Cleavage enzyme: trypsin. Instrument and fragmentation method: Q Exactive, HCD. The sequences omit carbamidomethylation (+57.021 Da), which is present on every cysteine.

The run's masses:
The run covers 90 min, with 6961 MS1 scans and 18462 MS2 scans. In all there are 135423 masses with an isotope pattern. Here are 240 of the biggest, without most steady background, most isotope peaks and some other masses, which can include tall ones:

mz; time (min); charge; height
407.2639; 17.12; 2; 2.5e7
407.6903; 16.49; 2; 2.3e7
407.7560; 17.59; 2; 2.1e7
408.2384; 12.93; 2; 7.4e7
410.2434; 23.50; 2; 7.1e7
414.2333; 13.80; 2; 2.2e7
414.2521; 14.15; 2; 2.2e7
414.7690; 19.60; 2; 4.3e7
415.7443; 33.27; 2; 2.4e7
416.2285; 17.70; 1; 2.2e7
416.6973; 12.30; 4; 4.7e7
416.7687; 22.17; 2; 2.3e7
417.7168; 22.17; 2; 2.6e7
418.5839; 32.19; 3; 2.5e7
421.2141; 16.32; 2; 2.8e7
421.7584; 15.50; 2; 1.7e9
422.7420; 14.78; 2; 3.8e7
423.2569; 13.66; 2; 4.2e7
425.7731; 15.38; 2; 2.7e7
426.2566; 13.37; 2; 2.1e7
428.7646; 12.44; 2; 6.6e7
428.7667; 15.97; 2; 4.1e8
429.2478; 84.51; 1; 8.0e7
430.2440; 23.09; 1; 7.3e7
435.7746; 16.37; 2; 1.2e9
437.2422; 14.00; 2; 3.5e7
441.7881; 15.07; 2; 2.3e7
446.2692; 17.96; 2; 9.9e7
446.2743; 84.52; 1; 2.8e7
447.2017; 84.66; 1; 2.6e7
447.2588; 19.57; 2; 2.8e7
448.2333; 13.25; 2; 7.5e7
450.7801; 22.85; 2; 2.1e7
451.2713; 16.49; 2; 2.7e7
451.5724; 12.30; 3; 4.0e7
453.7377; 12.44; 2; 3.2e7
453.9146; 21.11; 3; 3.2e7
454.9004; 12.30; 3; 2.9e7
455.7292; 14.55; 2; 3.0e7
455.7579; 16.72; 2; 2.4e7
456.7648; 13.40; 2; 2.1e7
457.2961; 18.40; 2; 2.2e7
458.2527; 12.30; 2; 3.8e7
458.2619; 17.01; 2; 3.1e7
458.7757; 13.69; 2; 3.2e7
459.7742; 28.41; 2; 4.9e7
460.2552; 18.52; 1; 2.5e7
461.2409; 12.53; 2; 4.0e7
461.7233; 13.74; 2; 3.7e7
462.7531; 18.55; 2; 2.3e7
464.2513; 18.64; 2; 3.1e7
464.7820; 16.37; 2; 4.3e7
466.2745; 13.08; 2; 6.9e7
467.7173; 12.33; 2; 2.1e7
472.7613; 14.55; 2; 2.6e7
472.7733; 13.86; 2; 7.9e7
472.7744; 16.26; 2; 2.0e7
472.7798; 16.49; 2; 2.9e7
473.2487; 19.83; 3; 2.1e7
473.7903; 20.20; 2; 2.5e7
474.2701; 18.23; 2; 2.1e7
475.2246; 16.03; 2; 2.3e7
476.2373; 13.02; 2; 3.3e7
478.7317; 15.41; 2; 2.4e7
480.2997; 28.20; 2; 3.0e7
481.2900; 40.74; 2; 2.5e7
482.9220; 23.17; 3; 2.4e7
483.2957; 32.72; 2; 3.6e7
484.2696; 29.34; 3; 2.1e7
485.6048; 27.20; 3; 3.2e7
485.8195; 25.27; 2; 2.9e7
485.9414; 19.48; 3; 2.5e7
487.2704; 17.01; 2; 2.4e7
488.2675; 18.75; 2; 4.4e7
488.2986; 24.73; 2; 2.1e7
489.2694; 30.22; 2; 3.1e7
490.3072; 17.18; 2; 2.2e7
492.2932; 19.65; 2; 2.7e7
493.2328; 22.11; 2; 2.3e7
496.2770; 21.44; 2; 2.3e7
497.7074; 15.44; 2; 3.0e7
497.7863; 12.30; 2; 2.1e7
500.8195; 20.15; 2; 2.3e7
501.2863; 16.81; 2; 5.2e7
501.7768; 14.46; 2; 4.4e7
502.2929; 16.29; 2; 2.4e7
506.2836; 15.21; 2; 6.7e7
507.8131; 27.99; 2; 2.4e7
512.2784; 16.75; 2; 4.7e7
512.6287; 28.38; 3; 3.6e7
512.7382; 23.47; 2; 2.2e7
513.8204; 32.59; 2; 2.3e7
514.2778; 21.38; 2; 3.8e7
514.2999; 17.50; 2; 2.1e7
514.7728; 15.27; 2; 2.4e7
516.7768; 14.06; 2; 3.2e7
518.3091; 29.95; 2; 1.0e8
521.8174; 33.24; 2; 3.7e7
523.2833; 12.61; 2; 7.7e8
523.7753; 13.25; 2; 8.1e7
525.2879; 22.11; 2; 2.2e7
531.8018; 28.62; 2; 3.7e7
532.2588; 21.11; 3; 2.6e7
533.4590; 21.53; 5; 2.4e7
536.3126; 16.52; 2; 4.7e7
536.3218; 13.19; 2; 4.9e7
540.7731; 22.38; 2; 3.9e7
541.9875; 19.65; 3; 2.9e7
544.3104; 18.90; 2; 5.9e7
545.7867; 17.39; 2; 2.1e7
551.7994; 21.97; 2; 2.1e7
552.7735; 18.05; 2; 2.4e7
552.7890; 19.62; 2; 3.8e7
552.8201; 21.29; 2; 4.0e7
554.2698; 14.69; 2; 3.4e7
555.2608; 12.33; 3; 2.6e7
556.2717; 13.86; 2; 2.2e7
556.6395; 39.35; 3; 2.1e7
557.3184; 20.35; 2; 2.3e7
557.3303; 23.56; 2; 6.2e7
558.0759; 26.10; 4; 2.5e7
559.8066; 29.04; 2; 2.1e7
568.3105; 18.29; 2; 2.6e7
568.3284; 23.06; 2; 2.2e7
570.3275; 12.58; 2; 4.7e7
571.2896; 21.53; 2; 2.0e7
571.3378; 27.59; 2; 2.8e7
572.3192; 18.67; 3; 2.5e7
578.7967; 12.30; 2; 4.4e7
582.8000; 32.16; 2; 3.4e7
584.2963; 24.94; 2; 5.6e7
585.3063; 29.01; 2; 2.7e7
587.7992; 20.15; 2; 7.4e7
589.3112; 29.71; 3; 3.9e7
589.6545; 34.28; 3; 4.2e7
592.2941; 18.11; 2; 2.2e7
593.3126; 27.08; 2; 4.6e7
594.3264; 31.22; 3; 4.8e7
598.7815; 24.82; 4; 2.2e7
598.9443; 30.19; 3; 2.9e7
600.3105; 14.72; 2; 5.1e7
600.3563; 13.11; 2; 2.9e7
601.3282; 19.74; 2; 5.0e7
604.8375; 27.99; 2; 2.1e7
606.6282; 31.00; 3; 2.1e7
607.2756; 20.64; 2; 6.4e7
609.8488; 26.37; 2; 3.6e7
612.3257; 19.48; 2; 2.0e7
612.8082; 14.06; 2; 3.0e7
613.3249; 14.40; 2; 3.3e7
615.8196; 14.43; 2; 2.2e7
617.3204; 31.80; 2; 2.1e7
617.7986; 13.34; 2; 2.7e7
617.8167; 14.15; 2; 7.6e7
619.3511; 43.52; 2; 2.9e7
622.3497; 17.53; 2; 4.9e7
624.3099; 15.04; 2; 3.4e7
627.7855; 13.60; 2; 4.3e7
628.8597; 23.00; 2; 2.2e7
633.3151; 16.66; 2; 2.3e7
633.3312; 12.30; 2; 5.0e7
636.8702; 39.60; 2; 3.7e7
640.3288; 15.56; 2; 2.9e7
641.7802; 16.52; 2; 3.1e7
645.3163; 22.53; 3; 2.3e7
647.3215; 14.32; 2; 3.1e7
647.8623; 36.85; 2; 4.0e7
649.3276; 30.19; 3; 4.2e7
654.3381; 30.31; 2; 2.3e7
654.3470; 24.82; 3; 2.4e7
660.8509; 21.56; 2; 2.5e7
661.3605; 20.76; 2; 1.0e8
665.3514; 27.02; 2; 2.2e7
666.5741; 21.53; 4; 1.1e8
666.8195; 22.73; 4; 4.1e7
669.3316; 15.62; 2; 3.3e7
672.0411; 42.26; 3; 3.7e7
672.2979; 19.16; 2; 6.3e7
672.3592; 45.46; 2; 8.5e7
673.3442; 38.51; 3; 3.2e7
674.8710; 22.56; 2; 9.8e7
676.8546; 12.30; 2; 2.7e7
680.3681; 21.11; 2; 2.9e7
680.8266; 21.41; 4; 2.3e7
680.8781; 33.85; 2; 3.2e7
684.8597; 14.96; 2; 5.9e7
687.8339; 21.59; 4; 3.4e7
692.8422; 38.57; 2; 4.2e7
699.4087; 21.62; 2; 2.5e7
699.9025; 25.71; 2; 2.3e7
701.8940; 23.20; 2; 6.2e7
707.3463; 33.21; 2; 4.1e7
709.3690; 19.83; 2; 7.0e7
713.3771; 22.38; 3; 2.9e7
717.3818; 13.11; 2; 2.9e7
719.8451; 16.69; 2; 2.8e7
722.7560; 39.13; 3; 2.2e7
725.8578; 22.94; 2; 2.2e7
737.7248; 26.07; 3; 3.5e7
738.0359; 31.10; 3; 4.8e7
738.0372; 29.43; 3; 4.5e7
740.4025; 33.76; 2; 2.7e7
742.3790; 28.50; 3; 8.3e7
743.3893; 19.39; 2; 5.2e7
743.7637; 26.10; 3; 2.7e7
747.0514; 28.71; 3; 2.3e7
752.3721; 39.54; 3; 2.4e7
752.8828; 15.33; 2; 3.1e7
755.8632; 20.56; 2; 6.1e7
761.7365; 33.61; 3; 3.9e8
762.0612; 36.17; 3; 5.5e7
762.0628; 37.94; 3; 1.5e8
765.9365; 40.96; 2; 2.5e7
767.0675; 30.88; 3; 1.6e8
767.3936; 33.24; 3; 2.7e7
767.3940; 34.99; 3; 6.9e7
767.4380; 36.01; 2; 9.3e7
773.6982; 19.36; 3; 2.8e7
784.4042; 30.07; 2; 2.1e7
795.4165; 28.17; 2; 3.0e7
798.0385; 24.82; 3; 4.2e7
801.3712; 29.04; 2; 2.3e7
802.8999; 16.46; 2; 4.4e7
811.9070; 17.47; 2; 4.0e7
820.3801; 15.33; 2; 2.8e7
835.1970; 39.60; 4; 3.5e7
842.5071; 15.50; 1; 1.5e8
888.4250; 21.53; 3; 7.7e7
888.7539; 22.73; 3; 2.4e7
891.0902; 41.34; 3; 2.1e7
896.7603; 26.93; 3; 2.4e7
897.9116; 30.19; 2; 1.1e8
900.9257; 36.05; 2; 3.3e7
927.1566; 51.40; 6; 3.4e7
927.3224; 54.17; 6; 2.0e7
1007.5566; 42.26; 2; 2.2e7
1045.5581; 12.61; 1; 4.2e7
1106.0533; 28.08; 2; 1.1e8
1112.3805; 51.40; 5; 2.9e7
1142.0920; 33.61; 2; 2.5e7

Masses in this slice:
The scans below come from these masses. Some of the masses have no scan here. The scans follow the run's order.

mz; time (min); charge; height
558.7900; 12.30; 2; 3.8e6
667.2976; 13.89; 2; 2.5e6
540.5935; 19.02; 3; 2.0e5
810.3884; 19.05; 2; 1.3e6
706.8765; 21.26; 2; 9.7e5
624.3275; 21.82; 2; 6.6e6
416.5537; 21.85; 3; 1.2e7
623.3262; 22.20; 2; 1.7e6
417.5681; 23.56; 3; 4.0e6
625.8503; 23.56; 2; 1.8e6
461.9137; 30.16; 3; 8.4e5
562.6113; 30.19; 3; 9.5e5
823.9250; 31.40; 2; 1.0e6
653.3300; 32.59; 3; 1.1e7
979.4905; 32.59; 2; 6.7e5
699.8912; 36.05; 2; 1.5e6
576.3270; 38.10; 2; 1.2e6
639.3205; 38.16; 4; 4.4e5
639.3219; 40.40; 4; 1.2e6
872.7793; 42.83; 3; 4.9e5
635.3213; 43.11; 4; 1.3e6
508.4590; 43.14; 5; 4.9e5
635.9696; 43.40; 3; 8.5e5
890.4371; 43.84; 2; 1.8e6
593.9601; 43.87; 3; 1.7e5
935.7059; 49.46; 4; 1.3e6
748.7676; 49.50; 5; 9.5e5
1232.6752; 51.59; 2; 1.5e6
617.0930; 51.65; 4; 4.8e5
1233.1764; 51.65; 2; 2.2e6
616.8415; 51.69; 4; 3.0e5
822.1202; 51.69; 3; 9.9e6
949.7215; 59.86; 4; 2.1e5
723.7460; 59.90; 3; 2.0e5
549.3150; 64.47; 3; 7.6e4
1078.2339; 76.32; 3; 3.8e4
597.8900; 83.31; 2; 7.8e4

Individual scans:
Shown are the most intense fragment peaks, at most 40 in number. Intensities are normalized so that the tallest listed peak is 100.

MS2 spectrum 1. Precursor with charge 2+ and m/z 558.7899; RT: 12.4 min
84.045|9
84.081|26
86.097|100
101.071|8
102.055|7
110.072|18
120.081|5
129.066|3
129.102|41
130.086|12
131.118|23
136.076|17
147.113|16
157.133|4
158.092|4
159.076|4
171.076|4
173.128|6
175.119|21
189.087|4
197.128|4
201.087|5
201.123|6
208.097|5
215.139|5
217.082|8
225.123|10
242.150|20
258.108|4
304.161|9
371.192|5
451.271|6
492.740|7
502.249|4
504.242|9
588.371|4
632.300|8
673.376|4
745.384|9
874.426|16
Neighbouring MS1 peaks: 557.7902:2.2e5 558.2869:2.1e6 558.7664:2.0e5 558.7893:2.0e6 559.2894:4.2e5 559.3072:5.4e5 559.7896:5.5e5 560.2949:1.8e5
Likeliest peptide: LQELQAEER with an M+1 precursor
Est. probability: 99%
Peak labels: 175.119 (y(1)); 304.161 (y(2)); 504.242 (y(4)); 632.300 (y(5)); 745.384 (y(6)); 874.426 (y(7)); 242.150 (b(2)); 371.192 (b(3)); 158.092 (y(1)-17); 492.740 (y(8)-18^2); 225.123 (b(2)-17); 201.087 (internal AE); 258.108 (internal QE); 84.045 (immonium E-18); 86.097 (immonium L/I); 101.071 (immonium Q); 102.055 (immonium E)

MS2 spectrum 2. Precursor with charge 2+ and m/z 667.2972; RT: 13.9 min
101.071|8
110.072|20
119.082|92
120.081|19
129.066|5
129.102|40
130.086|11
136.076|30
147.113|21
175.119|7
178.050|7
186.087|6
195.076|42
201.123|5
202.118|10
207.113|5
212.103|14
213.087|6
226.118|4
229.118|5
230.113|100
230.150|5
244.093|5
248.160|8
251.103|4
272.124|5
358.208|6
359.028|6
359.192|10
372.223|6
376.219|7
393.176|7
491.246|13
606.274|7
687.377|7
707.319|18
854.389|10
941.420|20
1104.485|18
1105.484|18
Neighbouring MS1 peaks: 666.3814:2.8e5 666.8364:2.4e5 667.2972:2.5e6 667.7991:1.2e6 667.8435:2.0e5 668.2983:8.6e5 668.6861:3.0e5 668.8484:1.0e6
Likeliest peptide: TQYSFTDDQTK
Est. probability: 99%
Peak labels: 147.113 (y(1)); 248.160 (y(2)); 376.219 (y(3)); 491.246 (y(4)); 606.274 (y(5)); 707.319 (y(6)); 854.389 (y(7)); 941.420 (y(8)); 1104.485 (y(9)); 230.113 (b(2)); 393.176 (b(3)); 129.102 (y(1)-18); 130.086 (y(1)-17); 230.150 (y(2)-18); 358.208 (y(3)-18); 359.192 (y(3)-17); 212.103 (b(2)-18); 213.087 (b(2)-17); 202.118 (a(2)); 244.093 (internal DQ); 251.103 (internal YS); 101.071 (immonium Q); 120.081 (immonium F); 136.076 (immonium Y); 1105.484 (y(9)+i)

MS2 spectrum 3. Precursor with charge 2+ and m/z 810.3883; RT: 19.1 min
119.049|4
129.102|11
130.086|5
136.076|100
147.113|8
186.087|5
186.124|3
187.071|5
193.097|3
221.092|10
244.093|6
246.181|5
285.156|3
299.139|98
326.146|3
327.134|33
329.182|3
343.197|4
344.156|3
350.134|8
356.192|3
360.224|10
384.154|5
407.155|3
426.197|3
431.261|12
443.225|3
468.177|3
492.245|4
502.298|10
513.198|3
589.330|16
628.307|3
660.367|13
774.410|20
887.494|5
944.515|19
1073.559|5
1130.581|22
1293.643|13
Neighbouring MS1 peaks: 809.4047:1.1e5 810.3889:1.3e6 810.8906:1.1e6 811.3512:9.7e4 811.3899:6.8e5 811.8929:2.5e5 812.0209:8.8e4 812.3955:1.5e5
Likeliest peptide: YYYADGLSANAANVK
Est. probability: 99%
Peak labels: 147.113 (y(1)); 246.181 (y(2)); 360.224 (y(3)); 431.261 (y(4)); 502.298 (y(5)); 774.410 (y(8)); 887.494 (y(9)); 944.515 (y(10)); 1130.581 (y(12)); 1293.643 (y(13)); 327.134 (b(2)); 129.102 (y(1)-18); 130.086 (y(1)-17); 343.197 (y(3)-17); 299.139 (a(2)); 186.087 (internal AN); 187.071 (internal AD); 244.093 (internal ADG); 285.156 (internal ANV); 329.182 (internal GLSA); 344.156 (internal SANA); 350.134 (internal YAD); 356.192 (internal AANV); 407.155 (internal YADG); 513.198 (internal YYAD); 136.076 (immonium Y)

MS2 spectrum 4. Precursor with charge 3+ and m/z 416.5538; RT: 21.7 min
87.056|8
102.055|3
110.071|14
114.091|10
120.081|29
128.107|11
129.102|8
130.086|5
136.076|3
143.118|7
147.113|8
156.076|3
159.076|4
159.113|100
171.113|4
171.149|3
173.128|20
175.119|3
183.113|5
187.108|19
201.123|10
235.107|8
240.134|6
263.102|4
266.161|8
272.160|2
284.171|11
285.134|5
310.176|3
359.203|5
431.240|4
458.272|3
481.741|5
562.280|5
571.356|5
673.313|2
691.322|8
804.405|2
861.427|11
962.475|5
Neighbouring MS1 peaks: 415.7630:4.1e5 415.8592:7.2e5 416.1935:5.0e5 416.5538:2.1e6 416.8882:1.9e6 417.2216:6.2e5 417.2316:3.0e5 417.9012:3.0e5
Likeliest peptide: SVVTGLEMFHK
Est. probability: 99%
Peak labels: 147.113 (y(1)); 284.171 (y(2)); 431.240 (y(3)); 562.280 (y(4)); 691.322 (y(5)); 804.405 (y(6)); 861.427 (y(7)); 962.475 (y(8)); 481.741 (y(8)^2); 187.108 (b(2)); 129.102 (y(1)-18); 130.086 (y(1)-17); 266.161 (y(2)-18); 673.313 (y(5)-18); 159.113 (a(2)); 143.118 (internal GL-28); 159.076 (internal TG); 171.113 (internal GL); 173.128 (internal VT-28); 183.113 (internal VT-18); 201.123 (internal VT); 272.160 (internal TGL); 285.134 (internal FH); 102.055 (immonium E); 110.071 (immonium H); 120.081 (immonium F)

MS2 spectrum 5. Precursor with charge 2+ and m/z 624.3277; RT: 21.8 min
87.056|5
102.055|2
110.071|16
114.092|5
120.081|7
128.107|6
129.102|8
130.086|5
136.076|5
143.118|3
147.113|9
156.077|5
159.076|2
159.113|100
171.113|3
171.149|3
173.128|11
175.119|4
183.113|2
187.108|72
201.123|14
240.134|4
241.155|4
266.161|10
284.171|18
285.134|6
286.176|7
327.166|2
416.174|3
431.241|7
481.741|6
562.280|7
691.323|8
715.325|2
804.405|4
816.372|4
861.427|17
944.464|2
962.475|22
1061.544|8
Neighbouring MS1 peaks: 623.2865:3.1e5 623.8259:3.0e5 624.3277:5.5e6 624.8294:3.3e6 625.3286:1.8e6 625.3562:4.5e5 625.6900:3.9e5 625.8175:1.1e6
Same neutral mass as scan 4, in a different charge state and at about the same time. Recurring here: that scan's y(2), y(3), y(4), y(5), y(6), y(7), y(8) and y(8)^2.
Likeliest peptide: SVVTGLEMFHK
Est. probability: 99%
Peak labels: 147.113 (y(1)); 284.171 (y(2)); 431.241 (y(3)); 562.280 (y(4)); 691.323 (y(5)); 804.405 (y(6)); 861.427 (y(7)); 962.475 (y(8)); 481.741 (y(8)^2); 1061.544 (y(9)); 187.108 (b(2)); 286.176 (b(3)); 129.102 (y(1)-18); 130.086 (y(1)-17); 266.161 (y(2)-18); 944.464 (y(8)-18); 159.113 (a(2)); 143.118 (internal GL-28); 159.076 (internal TG); 171.113 (internal GL); 173.128 (internal VT-28); 183.113 (internal VT-18); 201.123 (internal VT); 285.134 (internal FH); 416.174 (internal MFH); 102.055 (immonium E); 110.071 (immonium H); 120.081 (immonium F)

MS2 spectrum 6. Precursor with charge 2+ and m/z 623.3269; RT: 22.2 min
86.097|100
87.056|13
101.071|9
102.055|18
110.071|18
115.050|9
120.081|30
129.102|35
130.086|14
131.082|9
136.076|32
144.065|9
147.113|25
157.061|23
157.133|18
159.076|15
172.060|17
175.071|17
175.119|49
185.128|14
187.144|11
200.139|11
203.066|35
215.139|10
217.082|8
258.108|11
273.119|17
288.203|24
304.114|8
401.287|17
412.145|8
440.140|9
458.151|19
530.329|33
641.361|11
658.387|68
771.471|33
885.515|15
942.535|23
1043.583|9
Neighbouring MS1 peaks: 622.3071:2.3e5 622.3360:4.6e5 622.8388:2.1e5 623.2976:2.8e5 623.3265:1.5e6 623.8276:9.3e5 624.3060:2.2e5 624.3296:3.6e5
Likeliest peptide: SDTGNIQEILR
Est. probability: 99%
Peak labels: 175.119 (y(1)); 288.203 (y(2)); 401.287 (y(3)); 530.329 (y(4)); 658.387 (y(5)); 771.471 (y(6)); 885.515 (y(7)); 942.535 (y(8)); 1043.583 (y(9)); 203.066 (b(2)); 304.114 (b(3)); 641.361 (y(5)-17); 458.151 (b(5)-17); 175.071 (a(2)); 131.082 (internal TG-28); 159.076 (internal TG); 217.082 (internal DT); 258.108 (internal QE); 273.119 (internal TGN); 86.097 (immonium L/I); 87.056 (immonium N); 101.071 (immonium Q); 102.055 (immonium E)

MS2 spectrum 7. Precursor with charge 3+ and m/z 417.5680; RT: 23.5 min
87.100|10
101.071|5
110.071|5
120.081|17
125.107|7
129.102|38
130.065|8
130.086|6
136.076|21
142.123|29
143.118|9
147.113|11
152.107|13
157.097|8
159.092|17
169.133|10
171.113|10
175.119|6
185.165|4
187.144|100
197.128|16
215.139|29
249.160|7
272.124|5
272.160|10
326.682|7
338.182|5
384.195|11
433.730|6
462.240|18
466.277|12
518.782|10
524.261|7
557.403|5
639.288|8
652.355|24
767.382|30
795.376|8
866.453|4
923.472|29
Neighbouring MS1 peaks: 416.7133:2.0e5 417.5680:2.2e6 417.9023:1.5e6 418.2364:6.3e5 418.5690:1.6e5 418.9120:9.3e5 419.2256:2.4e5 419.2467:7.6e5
Likeliest peptide: LTLGVDWYRK
Est. probability: 99%
Peak labels: 147.113 (y(1)); 466.277 (y(3)); 652.355 (y(4)); 326.682 (y(4)^2); 767.382 (y(5)); 384.195 (y(5)^2); 866.453 (y(6)); 433.730 (y(6)^2); 923.472 (y(7)); 462.240 (y(7)^2); 518.782 (y(8)^2); 215.139 (b(2)); 129.102 (y(1)-18); 130.086 (y(1)-17); 197.128 (b(2)-18); 187.144 (a(2)); 143.118 (internal LG-28); 157.097 (internal GV); 171.113 (internal LG); 272.124 (internal GVD); 272.160 (internal TLG); 136.076 (immonium Y); 159.092 (immonium W)

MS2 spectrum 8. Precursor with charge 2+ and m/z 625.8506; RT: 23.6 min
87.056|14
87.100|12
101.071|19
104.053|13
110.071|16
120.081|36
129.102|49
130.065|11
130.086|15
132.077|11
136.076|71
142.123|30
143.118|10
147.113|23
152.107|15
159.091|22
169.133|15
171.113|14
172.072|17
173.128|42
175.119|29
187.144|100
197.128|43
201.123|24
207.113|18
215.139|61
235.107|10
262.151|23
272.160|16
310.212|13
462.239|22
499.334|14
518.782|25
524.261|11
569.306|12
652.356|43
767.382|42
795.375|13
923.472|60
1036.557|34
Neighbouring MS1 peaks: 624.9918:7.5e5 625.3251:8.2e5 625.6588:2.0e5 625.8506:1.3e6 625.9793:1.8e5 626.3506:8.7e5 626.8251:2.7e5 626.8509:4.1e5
The same neutral mass as scan 7, at another charge and at about the same time. Shared peaks include scan 7's b(2), y(1), y(4), y(5), y(7), y(7)^2 and y(8)^2.
Likeliest peptide: LTLGVDWYRK
Est. probability: 99%
Peak labels: 147.113 (y(1)); 652.356 (y(4)); 767.382 (y(5)); 923.472 (y(7)); 462.239 (y(7)^2); 1036.557 (y(8)); 518.782 (y(8)^2); 569.306 (y(9)^2); 215.139 (b(2)); 129.102 (y(1)-18); 130.086 (y(1)-17); 197.128 (b(2)-18); 310.212 (b(3)-18); 187.144 (a(2)); 143.118 (internal LG-28); 171.113 (internal LG); 272.160 (internal TLG); 136.076 (immonium Y); 159.091 (immonium W)

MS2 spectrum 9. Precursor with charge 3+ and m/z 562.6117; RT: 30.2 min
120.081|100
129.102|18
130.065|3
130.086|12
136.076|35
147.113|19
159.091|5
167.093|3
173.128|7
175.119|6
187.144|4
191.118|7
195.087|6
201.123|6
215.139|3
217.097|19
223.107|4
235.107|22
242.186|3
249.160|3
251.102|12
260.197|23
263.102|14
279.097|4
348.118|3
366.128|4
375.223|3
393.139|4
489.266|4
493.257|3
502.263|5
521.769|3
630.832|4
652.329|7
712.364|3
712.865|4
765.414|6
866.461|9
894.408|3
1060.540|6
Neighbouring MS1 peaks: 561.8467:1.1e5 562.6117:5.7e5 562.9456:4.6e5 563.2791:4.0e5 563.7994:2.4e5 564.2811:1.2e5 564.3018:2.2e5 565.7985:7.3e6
Likeliest peptide: FDYSLGHTIYNDLK
Est. probability: 99%
Peak labels: 147.113 (y(1)); 260.197 (y(2)); 375.223 (y(3)); 489.266 (y(4)); 652.329 (y(5)); 765.414 (y(6)); 866.461 (y(7)); 502.263 (y(8)^2); 1060.540 (y(9)); 630.832 (y(11)^2); 712.364 (y(12)^2); 263.102 (b(2)); 129.102 (y(1)-18); 130.086 (y(1)-17); 242.186 (y(2)-18); 493.257 (y(8)-18^2); 521.769 (y(9)-18^2); 235.107 (a(2)); 167.093 (internal GH-28); 173.128 (internal SL-28); 187.144 (internal TI-28); 195.087 (internal GH); 201.123 (internal SL); 215.139 (internal TI); 223.107 (internal YS-28); 251.102 (internal YS); 279.097 (internal DY); 348.118 (internal DYS-18); 366.128 (internal DYS); 393.139 (internal YND); 120.081 (immonium F); 136.076 (immonium Y); 712.865 (y(12)^2+i)

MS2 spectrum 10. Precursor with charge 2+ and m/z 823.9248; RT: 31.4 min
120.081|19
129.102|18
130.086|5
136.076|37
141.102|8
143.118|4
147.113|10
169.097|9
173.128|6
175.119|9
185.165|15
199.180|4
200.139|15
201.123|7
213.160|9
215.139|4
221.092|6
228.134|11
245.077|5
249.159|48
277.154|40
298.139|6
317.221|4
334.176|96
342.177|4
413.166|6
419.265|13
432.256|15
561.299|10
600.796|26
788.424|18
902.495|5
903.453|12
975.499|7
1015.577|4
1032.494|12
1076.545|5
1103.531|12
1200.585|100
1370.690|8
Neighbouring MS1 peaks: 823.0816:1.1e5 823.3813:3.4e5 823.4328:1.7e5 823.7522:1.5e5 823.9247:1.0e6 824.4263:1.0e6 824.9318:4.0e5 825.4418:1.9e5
Likeliest peptide: LYGLPAEDNIEGSLR
Est. probability: 99%
Peak labels: 175.119 (y(1)); 432.256 (y(4)); 561.299 (y(5)); 788.424 (y(7)); 903.453 (y(8)); 1032.494 (y(9)); 1103.531 (y(10)); 1200.585 (y(11)); 600.796 (y(11)^2); 1370.690 (y(13)); 277.154 (b(2)); 334.176 (b(3)); 249.159 (a(2)); 141.102 (internal PA-28); 169.097 (internal PA); 173.128 (internal SL-28); 200.139 (internal NI-28); 201.123 (internal SL); 221.092 (internal YG); 228.134 (internal NI); 245.077 (internal ED); 298.139 (internal PAE); 413.166 (internal PAED); 136.076 (immonium Y)

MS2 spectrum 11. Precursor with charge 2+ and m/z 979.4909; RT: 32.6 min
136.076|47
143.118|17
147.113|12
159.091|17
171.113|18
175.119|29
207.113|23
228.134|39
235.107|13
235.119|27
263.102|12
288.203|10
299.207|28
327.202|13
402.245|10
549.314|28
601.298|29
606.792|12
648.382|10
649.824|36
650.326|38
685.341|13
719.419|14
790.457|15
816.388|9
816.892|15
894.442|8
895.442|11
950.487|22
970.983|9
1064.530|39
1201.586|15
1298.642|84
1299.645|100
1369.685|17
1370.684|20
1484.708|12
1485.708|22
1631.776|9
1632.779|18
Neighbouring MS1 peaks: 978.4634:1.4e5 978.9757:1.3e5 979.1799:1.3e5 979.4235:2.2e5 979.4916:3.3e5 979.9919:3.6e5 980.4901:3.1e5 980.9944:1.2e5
Likeliest peptide: GLGVFDAPHNCAAVFNLR
Est. probability: 99%
Peak labels: 175.119 (y(1)); 288.203 (y(2)); 402.245 (y(3)); 549.314 (y(4)); 648.382 (y(5)); 719.419 (y(6)); 790.457 (y(7)); 950.487 (y(8)); 1064.530 (y(9)); 1201.586 (y(10)); 601.298 (y(10)^2); 1298.642 (y(11)); 649.824 (y(11)^2); 1369.685 (y(12)); 685.341 (y(12)^2); 1484.708 (y(13)); 1631.776 (y(14)); 816.388 (y(14)^2); 171.113 (b(2)); 228.134 (b(3)); 327.202 (b(4)); 894.442 (b(9)); 143.118 (a(2)); 299.207 (a(4)); 970.983 (parent-17^2); 235.107 (internal FD-28); 235.119 (internal PH); 263.102 (internal FD); 650.326 (y(11)^2+i); 816.892 (y(14)^2+i); 1299.645 (y(11)+i); 1370.684 (y(12)+i); 1632.779 (y(14)+i)

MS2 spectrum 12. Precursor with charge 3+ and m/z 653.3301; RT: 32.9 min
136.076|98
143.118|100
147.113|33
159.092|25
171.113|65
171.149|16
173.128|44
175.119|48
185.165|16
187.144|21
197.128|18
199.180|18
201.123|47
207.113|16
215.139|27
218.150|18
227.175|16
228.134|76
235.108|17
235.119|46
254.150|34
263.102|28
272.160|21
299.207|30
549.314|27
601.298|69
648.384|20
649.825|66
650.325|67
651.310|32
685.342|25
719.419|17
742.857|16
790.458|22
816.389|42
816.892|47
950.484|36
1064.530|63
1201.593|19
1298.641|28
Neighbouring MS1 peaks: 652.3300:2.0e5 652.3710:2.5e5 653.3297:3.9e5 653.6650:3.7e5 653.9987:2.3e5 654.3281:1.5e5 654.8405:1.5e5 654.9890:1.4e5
Same neutral mass as scan 11, at another charge and at about the same time. Recurring here: that scan's y(8), y(9), y(10), y(10)^2, y(11), y(11)^2, y(12)^2 and y(14)^2.
Likeliest peptide: GLGVFDAPHNCAAVFNLR
Est. probability: 99%
Peak labels: 175.119 (y(1)); 549.314 (y(4)); 648.384 (y(5)); 719.419 (y(6)); 790.458 (y(7)); 950.484 (y(8)); 1064.530 (y(9)); 1201.593 (y(10)); 601.298 (y(10)^2); 1298.641 (y(11)); 649.825 (y(11)^2); 685.342 (y(12)^2); 742.857 (y(13)^2); 816.389 (y(14)^2); 171.113 (b(2)); 228.134 (b(3)); 143.118 (a(2)); 235.108 (internal FD-28); 235.119 (internal PH); 263.102 (internal FD); 650.325 (y(11)^2+i); 816.892 (y(14)^2+i)

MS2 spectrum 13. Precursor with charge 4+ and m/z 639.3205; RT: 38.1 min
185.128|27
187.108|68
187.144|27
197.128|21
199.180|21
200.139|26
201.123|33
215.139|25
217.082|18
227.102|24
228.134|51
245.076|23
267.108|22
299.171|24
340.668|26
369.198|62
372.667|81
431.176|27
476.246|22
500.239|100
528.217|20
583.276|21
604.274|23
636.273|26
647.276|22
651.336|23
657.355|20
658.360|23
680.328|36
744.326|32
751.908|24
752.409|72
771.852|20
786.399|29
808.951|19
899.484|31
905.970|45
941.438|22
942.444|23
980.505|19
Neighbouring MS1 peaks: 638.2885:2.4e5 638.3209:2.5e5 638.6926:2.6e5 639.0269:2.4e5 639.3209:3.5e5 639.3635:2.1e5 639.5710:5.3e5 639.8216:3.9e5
Likeliest peptide: TVEQ(+0.98)IKAIIDGLHEFNPM(+15.99)MGHR with an M+1 precursor
Est. probability: 50%
Not ruled out: TVEQIKAIIDGLHEFNPM(+15.99)MGHR with an M+2 precursor (25%); TVEQIKAIIDGLHEFN(+0.98)PM(+15.99)MGHR with an M+1 precursor (10%); something else (15%)
The 1 Da shift has two readings: isotope or deamidation.
Peak labels for the first candidate: 369.198 (y(3)); 500.239 (y(4)); 647.276 (y(5)); 744.326 (y(6)); 372.667 (y(6)^2); 636.273 (y(10)^2); 201.123 (b(2)); 583.276 (y(5)-64); 680.328 (y(6)-64); 340.668 (y(6)-64^2); 941.438 (y(8)-64); 604.274 (y(10)-64^2); 528.217 (internal HEFN); 942.444 (y(8)-64+i)

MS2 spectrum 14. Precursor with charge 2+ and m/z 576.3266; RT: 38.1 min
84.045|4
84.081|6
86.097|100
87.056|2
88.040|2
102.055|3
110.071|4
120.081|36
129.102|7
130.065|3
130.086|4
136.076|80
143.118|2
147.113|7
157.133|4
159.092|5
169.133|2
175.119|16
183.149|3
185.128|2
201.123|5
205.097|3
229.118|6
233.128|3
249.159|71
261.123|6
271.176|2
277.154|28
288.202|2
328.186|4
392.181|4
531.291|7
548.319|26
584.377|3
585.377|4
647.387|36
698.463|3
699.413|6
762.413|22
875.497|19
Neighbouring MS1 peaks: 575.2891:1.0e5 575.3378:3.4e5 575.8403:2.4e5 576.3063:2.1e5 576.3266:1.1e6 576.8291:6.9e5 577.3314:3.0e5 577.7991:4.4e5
Likeliest peptide: LYIDVPYLR
Est. probability: 99%
Peak labels: 175.119 (y(1)); 288.202 (y(2)); 548.319 (y(4)); 647.387 (y(5)); 762.413 (y(6)); 875.497 (y(7)); 277.154 (b(2)); 271.176 (y(2)-17); 531.291 (y(4)-17); 249.159 (a(2)); 201.123 (internal ID-28); 229.118 (internal ID); 233.128 (internal PY-28); 261.123 (internal PY); 328.186 (internal IDV); 392.181 (internal YID); 86.097 (immonium L/I); 88.040 (immonium D); 136.076 (immonium Y)

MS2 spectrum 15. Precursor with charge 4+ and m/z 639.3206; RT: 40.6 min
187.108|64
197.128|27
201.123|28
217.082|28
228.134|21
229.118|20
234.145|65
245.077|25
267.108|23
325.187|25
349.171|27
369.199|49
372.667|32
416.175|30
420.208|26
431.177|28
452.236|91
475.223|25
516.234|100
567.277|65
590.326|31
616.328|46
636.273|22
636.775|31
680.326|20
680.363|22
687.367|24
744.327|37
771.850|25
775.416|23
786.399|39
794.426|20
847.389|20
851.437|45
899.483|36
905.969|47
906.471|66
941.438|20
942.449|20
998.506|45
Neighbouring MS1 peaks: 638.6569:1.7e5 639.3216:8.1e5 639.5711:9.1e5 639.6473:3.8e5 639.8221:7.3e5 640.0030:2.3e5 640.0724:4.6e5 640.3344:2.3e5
Likeliest peptide: TVEQIKAIIDGLHEFN(+0.98)PMM(+15.99)GHR with an M+1 precursor
Est. probability: 25%
Not ruled out: TVEQ(+0.98)IKAIIDGLHEFNPMM(+15.99)GHR with an M+1 precursor (20%); TVEQIKAIIDGLHEFNPMM(+15.99)GHR with an M+2 precursor (10%); something else (45%)
The 1 Da shift has two readings: isotope or deamidation.
Peak labels for the first candidate: 369.199 (y(3)); 516.234 (y(4)); 744.327 (y(6)); 372.667 (y(6)^2); 201.123 (b(2)); 452.236 (y(4)-64); 680.326 (y(6)-64)

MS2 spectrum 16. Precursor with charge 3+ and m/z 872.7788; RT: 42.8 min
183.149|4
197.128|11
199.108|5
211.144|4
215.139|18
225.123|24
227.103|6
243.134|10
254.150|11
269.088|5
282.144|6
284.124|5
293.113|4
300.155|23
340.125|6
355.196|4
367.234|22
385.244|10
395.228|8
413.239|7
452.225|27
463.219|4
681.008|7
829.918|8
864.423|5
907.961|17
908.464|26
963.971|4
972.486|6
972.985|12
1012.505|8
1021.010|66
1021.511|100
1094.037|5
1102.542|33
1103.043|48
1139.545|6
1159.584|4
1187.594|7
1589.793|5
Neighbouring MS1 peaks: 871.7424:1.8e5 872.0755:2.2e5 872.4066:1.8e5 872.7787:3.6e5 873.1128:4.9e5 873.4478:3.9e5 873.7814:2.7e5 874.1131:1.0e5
Likeliest peptide: ELGIYPEGVSYLRPQSFIDNYR
Est. probability: 90%
Peak labels: 452.225 (y(3)); 1139.545 (y(9)); 829.918 (y(13)^2); 907.961 (y(15)^2); 972.486 (y(16)^2); 1021.010 (y(17)^2); 1102.542 (y(18)^2); 1187.594 (y(20)^2); 243.134 (b(2)); 300.155 (b(3)); 413.239 (b(4)); 963.971 (y(16)-17^2); 1012.505 (y(17)-17^2); 1094.037 (y(18)-17^2); 225.123 (b(2)-18); 282.144 (b(3)-18); 395.228 (b(4)-18); 215.139 (a(2)); 385.244 (a(4)); 199.108 (internal PE-28); 227.103 (internal PE); 284.124 (internal PEG); 463.219 (internal SFID); 908.464 (y(15)^2+i); 972.985 (y(16)^2+i); 1021.511 (y(17)^2+i); 1103.043 (y(18)^2+i)

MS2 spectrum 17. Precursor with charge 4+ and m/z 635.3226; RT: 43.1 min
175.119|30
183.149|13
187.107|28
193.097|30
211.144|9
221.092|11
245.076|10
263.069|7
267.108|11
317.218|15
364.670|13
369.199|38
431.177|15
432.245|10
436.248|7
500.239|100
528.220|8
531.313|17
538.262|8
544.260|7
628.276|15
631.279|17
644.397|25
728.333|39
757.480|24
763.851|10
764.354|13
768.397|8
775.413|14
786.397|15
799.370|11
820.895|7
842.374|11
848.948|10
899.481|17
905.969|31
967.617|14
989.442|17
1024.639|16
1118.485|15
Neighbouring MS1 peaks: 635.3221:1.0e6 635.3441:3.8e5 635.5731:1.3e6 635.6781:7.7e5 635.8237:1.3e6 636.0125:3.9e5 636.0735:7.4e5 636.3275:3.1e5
Likeliest peptide: TVEQ(+0.98)IKAIIDGLHEFNPMMGHR with an M+1 precursor
Est. probability: 60%
Not ruled out: TVEQIKAIIDGLHEFNPMMGHR with an M+2 precursor (30%)
The 1 Da shift has two readings: isotope or deamidation.
Peak labels for the first candidate: 175.119 (y(1)); 369.199 (y(3)); 500.239 (y(4)); 631.279 (y(5)); 728.333 (y(6)); 364.670 (y(6)^2); 842.374 (y(7)); 989.442 (y(8)); 1118.485 (y(9)); 628.276 (y(10)^2); 267.108 (internal HE); 528.220 (internal HEFN)

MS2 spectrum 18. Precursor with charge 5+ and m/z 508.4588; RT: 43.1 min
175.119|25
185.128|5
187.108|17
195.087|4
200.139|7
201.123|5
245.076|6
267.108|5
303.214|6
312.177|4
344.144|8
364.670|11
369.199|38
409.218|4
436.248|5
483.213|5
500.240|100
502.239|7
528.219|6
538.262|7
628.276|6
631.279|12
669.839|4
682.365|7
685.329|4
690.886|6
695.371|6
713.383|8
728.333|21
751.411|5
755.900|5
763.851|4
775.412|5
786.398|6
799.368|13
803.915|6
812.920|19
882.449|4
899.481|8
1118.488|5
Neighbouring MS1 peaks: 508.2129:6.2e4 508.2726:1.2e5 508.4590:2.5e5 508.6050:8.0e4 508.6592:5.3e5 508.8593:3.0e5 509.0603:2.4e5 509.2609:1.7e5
Likeliest peptide: TVEQ(+0.98)IKAIIDGLHEFNPMMGHR with an M+1 precursor
Est. probability: 60%
Not ruled out: TVEQIKAIIDGLHEFNPMMGHR with an M+2 precursor (30%)
The 1 Da shift has two readings: isotope or deamidation.
Peak labels for the first candidate: 175.119 (y(1)); 312.177 (y(2)); 369.199 (y(3)); 500.240 (y(4)); 631.279 (y(5)); 728.333 (y(6)); 364.670 (y(6)^2); 1118.488 (y(9)); 628.276 (y(10)^2); 201.123 (b(2)); 483.213 (y(4)-17); 185.128 (internal AI); 195.087 (internal GH); 200.139 (internal KA); 267.108 (internal HE); 528.219 (internal HEFN)

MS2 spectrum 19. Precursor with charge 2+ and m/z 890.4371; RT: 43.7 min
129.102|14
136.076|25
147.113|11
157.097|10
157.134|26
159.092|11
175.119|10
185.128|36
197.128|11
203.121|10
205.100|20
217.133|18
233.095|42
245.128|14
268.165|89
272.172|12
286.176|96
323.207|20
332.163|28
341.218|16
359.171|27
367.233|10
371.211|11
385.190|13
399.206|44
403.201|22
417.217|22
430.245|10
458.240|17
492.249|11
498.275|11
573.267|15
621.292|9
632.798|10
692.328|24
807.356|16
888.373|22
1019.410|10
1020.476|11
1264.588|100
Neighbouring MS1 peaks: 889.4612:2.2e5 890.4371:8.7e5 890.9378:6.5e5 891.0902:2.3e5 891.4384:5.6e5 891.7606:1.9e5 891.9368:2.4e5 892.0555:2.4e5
Likeliest peptide: ALTMVPFNVDAEDMVK
Est. probability: 99%
Peak labels: 147.113 (y(1)); 492.249 (y(4)); 621.292 (y(5)); 692.328 (y(6)); 807.356 (y(7)); 1020.476 (y(9)); 1264.588 (y(11)); 632.798 (y(11)^2); 185.128 (b(2)); 286.176 (b(3)); 417.217 (b(4)); 129.102 (y(1)-18); 268.165 (b(3)-18); 399.206 (b(4)-18); 498.275 (b(5)-18); 157.134 (a(2)); 197.128 (internal VP); 205.100 (internal TM-28); 217.133 (internal PF-28); 233.095 (internal TM); 245.128 (internal PF); 332.163 (internal TMV); 359.171 (internal PFN); 458.240 (internal VPFN); 573.267 (internal PFNVD)

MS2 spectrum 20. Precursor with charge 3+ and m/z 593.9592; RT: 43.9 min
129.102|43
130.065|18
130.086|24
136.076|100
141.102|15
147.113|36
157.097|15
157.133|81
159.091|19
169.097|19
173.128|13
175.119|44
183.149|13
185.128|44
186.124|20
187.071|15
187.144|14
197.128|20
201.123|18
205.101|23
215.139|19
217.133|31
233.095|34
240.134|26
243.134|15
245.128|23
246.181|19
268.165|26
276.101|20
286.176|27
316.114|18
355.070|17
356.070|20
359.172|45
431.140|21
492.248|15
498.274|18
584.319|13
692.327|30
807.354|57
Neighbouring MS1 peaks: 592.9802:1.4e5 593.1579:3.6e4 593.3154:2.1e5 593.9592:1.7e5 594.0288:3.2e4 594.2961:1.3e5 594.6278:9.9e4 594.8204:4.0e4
Same neutral mass as scan 19, at another charge and at about the same time. The peaks in common include scan 19's b(2), b(3), y(1), y(4), y(6) and y(7).
Likeliest peptide: ALTMVPFNVDAEDMVK
Est. probability: 90%
Peak labels: 147.113 (y(1)); 246.181 (y(2)); 492.248 (y(4)); 692.327 (y(6)); 807.354 (y(7)); 185.128 (b(2)); 286.176 (b(3)); 129.102 (y(1)-18); 130.086 (y(1)-17); 268.165 (b(3)-18); 498.274 (b(5)-18); 157.133 (a(2)); 316.114 (internal DAE); 359.172 (internal PFN); 431.140 (internal DAED)

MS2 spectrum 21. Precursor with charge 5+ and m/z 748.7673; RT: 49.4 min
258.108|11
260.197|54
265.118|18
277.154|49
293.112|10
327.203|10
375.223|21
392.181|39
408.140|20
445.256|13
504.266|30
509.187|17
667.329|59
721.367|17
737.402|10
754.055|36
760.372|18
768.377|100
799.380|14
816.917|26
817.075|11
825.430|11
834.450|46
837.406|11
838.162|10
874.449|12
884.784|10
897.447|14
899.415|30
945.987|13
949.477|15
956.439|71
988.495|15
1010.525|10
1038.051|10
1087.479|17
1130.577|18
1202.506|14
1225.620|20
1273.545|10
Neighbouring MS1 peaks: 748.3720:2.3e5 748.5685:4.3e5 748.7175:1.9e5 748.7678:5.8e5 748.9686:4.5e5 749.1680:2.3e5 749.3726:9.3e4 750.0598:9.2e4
Likeliest peptide: YLDPPLHEFLPTKDEDIKELAADMGMTYEDLK with an M+2 precursor
Est. probability: 90%
Peak labels: 260.197 (y(2)); 375.223 (y(3)); 504.266 (y(4)); 667.329 (y(5)); 768.377 (y(6)); 899.415 (y(7)); 956.439 (y(8)); 1087.479 (y(9)); 1202.506 (y(10)); 1273.545 (y(11)); 277.154 (b(2)); 392.181 (b(3)); 1225.620 (b(10)); 258.108 (internal AAD); 265.118 (internal TY); 293.112 (internal YE); 327.203 (internal PTK); 408.140 (internal YED); 445.256 (internal PPLH); 509.187 (internal TYED); 721.367 (internal PPLHEF); 737.402 (internal PLHEFL)

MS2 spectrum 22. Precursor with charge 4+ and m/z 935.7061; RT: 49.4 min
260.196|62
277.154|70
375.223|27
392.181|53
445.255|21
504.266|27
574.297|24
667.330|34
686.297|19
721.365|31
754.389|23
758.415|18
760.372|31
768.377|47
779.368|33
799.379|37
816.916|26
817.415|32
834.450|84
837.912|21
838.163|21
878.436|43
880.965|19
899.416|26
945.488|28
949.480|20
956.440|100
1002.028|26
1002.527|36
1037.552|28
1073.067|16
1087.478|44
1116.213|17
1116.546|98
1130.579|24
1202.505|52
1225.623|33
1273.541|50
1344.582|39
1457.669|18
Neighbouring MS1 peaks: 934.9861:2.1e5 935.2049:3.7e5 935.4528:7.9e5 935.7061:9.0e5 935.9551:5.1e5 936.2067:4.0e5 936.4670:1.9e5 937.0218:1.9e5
Likeliest peptide: YLDPPLHEFLPTKDEDIKELAADMGMTYEDLK with an M+2 precursor
Est. probability: 90%
Peak labels: 260.196 (y(2)); 375.223 (y(3)); 504.266 (y(4)); 667.330 (y(5)); 768.377 (y(6)); 899.416 (y(7)); 956.440 (y(8)); 1087.478 (y(9)); 1202.505 (y(10)); 1273.541 (y(11)); 1344.582 (y(12)); 1457.669 (y(13)); 1116.213 (y(29)^3); 277.154 (b(2)); 392.181 (b(3)); 1225.623 (b(10)); 445.255 (internal PPLH); 574.297 (internal PPLHE); 686.297 (internal PTKDED); 721.365 (internal PPLHEF); 1116.546 (y(29)^3+i)

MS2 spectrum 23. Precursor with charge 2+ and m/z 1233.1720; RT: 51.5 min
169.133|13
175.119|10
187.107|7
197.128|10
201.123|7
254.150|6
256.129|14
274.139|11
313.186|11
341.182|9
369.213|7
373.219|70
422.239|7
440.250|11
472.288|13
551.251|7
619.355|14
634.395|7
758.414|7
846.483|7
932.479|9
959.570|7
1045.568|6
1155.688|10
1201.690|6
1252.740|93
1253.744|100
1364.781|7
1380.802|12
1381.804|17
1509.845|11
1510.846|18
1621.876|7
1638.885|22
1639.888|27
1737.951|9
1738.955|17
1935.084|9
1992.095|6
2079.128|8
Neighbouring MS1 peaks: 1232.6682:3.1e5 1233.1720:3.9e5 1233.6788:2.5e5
Likeliest peptide: SVSISGPVVEEQPPVLNIFVPTR with an M+1 precursor
Est. probability: 30%
Not ruled out: SVSISGPVVEEQ(+0.98)PPVLNIFVPTR (25%); something else (45%)
The 1 Da shift has two readings: isotope or deamidation.
Peak labels for the first candidate: 175.119 (y(1)); 373.219 (y(3)); 472.288 (y(4)); 619.355 (y(5)); 846.483 (y(7)); 959.570 (y(8)); 1155.688 (y(10)); 1252.740 (y(11)); 1380.802 (y(12)); 1509.845 (y(13)); 1638.885 (y(14)); 1737.951 (y(15)); 187.107 (b(2)); 274.139 (b(3)); 256.129 (b(3)-18); 369.213 (b(4)-18); 169.133 (internal PV-28); 197.128 (internal PV); 201.123 (internal SI); 254.150 (internal GPV); 341.182 (internal SGPV); 422.239 (internal QPPV); 634.395 (internal PPVLNI); 1253.744 (y(11)+i); 1381.804 (y(12)+i); 1510.846 (y(13)+i); 1639.888 (y(14)+i); 1738.955 (y(15)+i)

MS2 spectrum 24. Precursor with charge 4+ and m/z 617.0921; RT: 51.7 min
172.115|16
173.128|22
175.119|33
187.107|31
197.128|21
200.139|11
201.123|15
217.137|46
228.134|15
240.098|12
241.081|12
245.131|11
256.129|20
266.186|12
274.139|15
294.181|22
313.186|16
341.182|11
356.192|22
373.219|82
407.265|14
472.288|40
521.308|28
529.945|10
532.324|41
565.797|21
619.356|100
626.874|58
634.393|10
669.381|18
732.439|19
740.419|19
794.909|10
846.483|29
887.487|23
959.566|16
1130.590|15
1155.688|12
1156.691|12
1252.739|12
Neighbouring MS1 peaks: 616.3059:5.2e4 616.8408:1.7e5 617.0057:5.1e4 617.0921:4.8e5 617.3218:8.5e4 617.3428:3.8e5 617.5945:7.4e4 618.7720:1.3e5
Likeliest peptide: SVSISGPVVEEQPPVLNIFVPTR with an M+1 precursor
Est. probability: 95%
Peak labels: 175.119 (y(1)); 373.219 (y(3)); 472.288 (y(4)); 619.356 (y(5)); 732.439 (y(6)); 846.483 (y(7)); 959.566 (y(8)); 1155.688 (y(10)); 1252.739 (y(11)); 626.874 (y(11)^2); 187.107 (b(2)); 274.139 (b(3)); 356.192 (y(3)-17); 228.134 (y(4)-17^2); 521.308 (y(9)-17^2); 256.129 (b(3)-18); 173.128 (internal SI-28); 197.128 (internal PV); 201.123 (internal SI); 294.181 (internal PPV); 341.182 (internal SGPV); 407.265 (internal PPVL); 634.393 (internal PPVLNI); 1156.691 (y(10)+i)

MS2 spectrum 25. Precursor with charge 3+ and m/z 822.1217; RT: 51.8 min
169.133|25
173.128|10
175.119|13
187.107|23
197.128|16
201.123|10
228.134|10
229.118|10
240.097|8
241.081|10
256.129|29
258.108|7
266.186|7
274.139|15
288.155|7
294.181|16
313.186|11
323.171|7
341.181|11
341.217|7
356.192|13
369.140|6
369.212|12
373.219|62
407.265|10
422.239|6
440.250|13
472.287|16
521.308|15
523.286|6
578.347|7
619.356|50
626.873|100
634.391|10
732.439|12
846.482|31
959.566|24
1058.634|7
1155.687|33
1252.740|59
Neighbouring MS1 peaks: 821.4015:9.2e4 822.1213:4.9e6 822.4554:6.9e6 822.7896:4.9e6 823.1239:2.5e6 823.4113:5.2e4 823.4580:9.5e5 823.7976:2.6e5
Likeliest peptide: SVSISGPVVEEQPPVLNIFVPTR
Est. probability: 99%
Peak labels: 175.119 (y(1)); 373.219 (y(3)); 472.287 (y(4)); 619.356 (y(5)); 732.439 (y(6)); 846.482 (y(7)); 959.566 (y(8)); 1058.634 (y(9)); 1155.687 (y(10)); 578.347 (y(10)^2); 1252.740 (y(11)); 626.873 (y(11)^2); 187.107 (b(2)); 274.139 (b(3)); 356.192 (y(3)-17); 228.134 (y(4)-17^2); 521.308 (y(9)-17^2); 256.129 (b(3)-18); 369.212 (b(4)-18); 169.133 (internal PV-28); 173.128 (internal SI-28); 197.128 (internal PV); 201.123 (internal SI); 229.118 (internal VE); 240.097 (internal EQ-18); 258.108 (internal EQ); 288.155 (internal SIS); 294.181 (internal PPV); 323.171 (internal QPP); 341.181 (internal SGPV); 341.217 (internal LNI); 407.265 (internal PPVL); 422.239 (internal QPPV); 634.391 (internal PPVLNI)

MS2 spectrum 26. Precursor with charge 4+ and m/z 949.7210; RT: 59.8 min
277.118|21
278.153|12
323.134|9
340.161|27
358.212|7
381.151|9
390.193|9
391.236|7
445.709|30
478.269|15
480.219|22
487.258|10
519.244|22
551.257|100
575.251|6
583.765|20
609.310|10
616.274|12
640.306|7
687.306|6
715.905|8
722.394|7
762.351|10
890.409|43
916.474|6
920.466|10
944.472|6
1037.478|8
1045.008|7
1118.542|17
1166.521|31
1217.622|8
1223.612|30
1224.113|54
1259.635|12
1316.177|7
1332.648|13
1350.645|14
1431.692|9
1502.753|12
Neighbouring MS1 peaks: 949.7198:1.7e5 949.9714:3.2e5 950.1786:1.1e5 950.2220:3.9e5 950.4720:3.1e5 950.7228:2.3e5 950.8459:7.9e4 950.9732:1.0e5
Likeliest peptide: HNEVAPNQFELAPIFEETNLAVDHNMLLMSLMK
Est. probability: 99%
Peak labels: 278.153 (y(2)); 391.236 (y(3)); 478.269 (y(4)); 609.310 (y(5)); 722.394 (y(6)); 1217.622 (y(10)); 1332.648 (y(11)); 1502.753 (y(13)); 1045.008 (y(18)^2); 1118.542 (y(19)^2); 1223.612 (y(21)^2); 920.466 (y(24)^3); 381.151 (b(3)); 480.219 (b(4)); 551.257 (b(5)); 762.351 (b(7)); 890.409 (b(8)); 445.709 (b(8)^2); 1037.478 (b(9)); 519.244 (b(9)^2); 1166.521 (b(10)); 583.765 (b(10)^2); 640.306 (b(11)^2); 1350.645 (b(12)); 575.251 (b(10)-17^2); 277.118 (internal FE); 340.161 (internal PNQ); 358.212 (internal PIF); 487.258 (internal PIFE); 616.274 (internal PNQFE); 1224.113 (y(21)^2+i)

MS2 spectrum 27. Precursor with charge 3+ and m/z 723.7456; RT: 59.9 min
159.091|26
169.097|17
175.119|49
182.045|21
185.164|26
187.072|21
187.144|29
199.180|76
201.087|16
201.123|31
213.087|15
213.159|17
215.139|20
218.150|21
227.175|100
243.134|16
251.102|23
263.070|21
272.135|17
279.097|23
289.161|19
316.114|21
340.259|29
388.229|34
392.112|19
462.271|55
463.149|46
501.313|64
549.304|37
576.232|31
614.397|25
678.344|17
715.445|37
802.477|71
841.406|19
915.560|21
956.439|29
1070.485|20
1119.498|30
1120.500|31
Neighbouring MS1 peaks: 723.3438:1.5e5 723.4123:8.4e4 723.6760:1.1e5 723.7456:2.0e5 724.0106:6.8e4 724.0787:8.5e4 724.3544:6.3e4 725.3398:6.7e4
Likeliest peptide: LLIVAEDIEGEALSTLIVNR with an M+1 precursor
Est. probability: 99%
Peak labels: 175.119 (y(1)); 289.161 (y(2)); 388.229 (y(3)); 501.313 (y(4)); 614.397 (y(5)); 715.445 (y(6)); 802.477 (y(7)); 915.560 (y(8)); 227.175 (b(2)); 340.259 (b(3)); 272.135 (y(2)-17); 199.180 (a(2)); 185.164 (internal IV-28); 187.072 (internal EG); 187.144 (internal TL-28); 201.087 (internal AE); 201.123 (internal LS); 213.159 (internal IV); 215.139 (internal TL); 243.134 (internal IE); 316.114 (internal AED)

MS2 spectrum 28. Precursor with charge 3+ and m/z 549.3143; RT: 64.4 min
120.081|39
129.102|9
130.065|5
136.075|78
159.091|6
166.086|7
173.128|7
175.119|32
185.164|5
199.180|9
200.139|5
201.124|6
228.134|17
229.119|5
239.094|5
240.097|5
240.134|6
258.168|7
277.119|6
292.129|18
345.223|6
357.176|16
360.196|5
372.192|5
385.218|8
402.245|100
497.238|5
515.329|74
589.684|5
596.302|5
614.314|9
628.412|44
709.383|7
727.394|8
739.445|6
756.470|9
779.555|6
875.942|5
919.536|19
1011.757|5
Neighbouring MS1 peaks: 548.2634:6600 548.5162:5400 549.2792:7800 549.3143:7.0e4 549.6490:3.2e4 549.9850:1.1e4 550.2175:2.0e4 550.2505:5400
Likeliest peptide: GTVQEVIYQLIGGLR
Est. probability: 99%
Peak labels: 175.119 (y(1)); 345.223 (y(3)); 402.245 (y(4)); 515.329 (y(5)); 258.168 (y(5)^2); 628.412 (y(6)); 756.470 (y(7)); 919.536 (y(8)); 614.314 (b(6)); 727.394 (b(7)); 385.218 (y(4)-17); 739.445 (y(7)-17); 240.134 (b(3)-18); 497.238 (b(5)-18); 596.302 (b(6)-18); 709.383 (b(7)-18); 173.128 (internal TV-28); 200.139 (internal VQ-28); 201.124 (internal TV); 228.134 (internal VQ); 229.119 (internal EV); 292.129 (internal YQ); 357.176 (internal VQE); 136.075 (immonium Y)

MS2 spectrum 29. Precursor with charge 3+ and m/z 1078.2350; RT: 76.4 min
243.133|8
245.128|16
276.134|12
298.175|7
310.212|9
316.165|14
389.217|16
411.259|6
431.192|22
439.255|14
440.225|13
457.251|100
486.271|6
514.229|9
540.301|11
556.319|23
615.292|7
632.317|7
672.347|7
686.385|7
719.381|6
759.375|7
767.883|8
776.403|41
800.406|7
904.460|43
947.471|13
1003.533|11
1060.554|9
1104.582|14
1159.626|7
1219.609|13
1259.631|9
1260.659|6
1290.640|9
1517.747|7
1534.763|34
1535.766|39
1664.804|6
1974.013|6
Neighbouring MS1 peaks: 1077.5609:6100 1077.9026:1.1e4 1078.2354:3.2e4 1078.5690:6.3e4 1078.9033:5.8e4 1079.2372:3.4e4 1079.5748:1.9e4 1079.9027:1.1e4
Likeliest peptide: QFLWGPAFLVTPVLEPFADTVQGYVPNAR
Est. probability: 99%
Peak labels: 457.251 (y(4)); 556.319 (y(5)); 719.381 (y(6)); 776.403 (y(7)); 904.460 (y(8)); 1003.533 (y(9)); 1104.582 (y(10)); 1219.609 (y(11)); 1290.640 (y(12)); 1534.763 (y(14)); 767.883 (y(14)^2); 276.134 (b(2)); 389.217 (b(3)); 632.317 (b(5)); 800.406 (b(7)); 947.471 (b(8)); 1060.554 (b(9)); 1159.626 (b(10)); 440.225 (y(4)-17); 759.375 (y(7)-17); 1517.747 (y(14)-17); 615.292 (b(5)-17); 243.133 (internal LE); 245.128 (internal PF); 298.175 (internal VTP); 310.212 (internal PVL); 316.165 (internal PAF); 411.259 (internal LVTP); 431.192 (internal PFAD); 439.255 (internal PVLE); 1535.766 (y(14)+i)

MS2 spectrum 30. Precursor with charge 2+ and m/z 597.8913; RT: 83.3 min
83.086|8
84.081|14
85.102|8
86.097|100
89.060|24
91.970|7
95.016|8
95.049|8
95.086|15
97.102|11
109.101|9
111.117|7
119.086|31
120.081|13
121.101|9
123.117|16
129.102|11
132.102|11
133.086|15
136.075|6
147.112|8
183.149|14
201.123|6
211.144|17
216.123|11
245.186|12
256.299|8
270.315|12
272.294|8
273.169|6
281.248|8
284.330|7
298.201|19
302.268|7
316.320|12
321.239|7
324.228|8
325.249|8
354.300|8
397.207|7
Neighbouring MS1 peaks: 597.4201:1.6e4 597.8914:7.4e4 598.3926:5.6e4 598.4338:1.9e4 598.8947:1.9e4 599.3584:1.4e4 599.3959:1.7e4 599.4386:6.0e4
Likeliest peptide: unidentified

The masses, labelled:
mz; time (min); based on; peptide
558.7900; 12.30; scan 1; LQELQAEER with an M+1 precursor
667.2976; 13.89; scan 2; TQYSFTDDQTK
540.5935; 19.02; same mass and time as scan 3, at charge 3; YYYADGLSANAANVK
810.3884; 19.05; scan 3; YYYADGLSANAANVK
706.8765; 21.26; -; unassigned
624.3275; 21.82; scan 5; SVVTGLEMFHK
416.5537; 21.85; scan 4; SVVTGLEMFHK
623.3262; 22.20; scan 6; SDTGNIQEILR
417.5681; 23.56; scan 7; LTLGVDWYRK
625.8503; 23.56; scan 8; LTLGVDWYRK
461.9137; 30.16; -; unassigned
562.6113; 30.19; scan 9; FDYSLGHTIYNDLK
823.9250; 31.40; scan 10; LYGLPAEDNIEGSLR
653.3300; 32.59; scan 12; GLGVFDAPHNCAAVFNLR
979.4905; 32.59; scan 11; GLGVFDAPHNCAAVFNLR
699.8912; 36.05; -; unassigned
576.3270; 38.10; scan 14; LYIDVPYLR
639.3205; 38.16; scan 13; TVEQ(+0.98)IKAIIDGLHEFNPM(+15.99)MGHR with an M+1 precursor (uncertain)
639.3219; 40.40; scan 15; TVEQIKAIIDGLHEFN(+0.98)PMM(+15.99)GHR with an M+1 precursor (only a guess)
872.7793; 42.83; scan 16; ELGIYPEGVSYLRPQSFIDNYR
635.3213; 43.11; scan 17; TVEQ(+0.98)IKAIIDGLHEFNPMMGHR with an M+1 precursor (uncertain)
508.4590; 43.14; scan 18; TVEQ(+0.98)IKAIIDGLHEFNPMMGHR with an M+1 precursor (uncertain)
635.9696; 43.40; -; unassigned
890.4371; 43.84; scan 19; ALTMVPFNVDAEDMVK
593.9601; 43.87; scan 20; ALTMVPFNVDAEDMVK
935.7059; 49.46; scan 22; YLDPPLHEFLPTKDEDIKELAADMGMTYEDLK with an M+2 precursor
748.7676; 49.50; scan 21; YLDPPLHEFLPTKDEDIKELAADMGMTYEDLK with an M+2 precursor
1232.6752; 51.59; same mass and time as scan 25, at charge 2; SVSISGPVVEEQPPVLNIFVPTR
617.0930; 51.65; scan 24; SVSISGPVVEEQPPVLNIFVPTR with an M+1 precursor
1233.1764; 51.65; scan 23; SVSISGPVVEEQPPVLNIFVPTR with an M+1 precursor (only a guess)
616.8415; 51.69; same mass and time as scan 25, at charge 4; SVSISGPVVEEQPPVLNIFVPTR
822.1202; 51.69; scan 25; SVSISGPVVEEQPPVLNIFVPTR
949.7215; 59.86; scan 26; HNEVAPNQFELAPIFEETNLAVDHNMLLMSLMK
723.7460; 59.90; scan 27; LLIVAEDIEGEALSTLIVNR with an M+1 precursor
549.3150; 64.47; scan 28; GTVQEVIYQLIGGLR
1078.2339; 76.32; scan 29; QFLWGPAFLVTPVLEPFADTVQGYVPNAR
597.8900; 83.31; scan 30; unassigned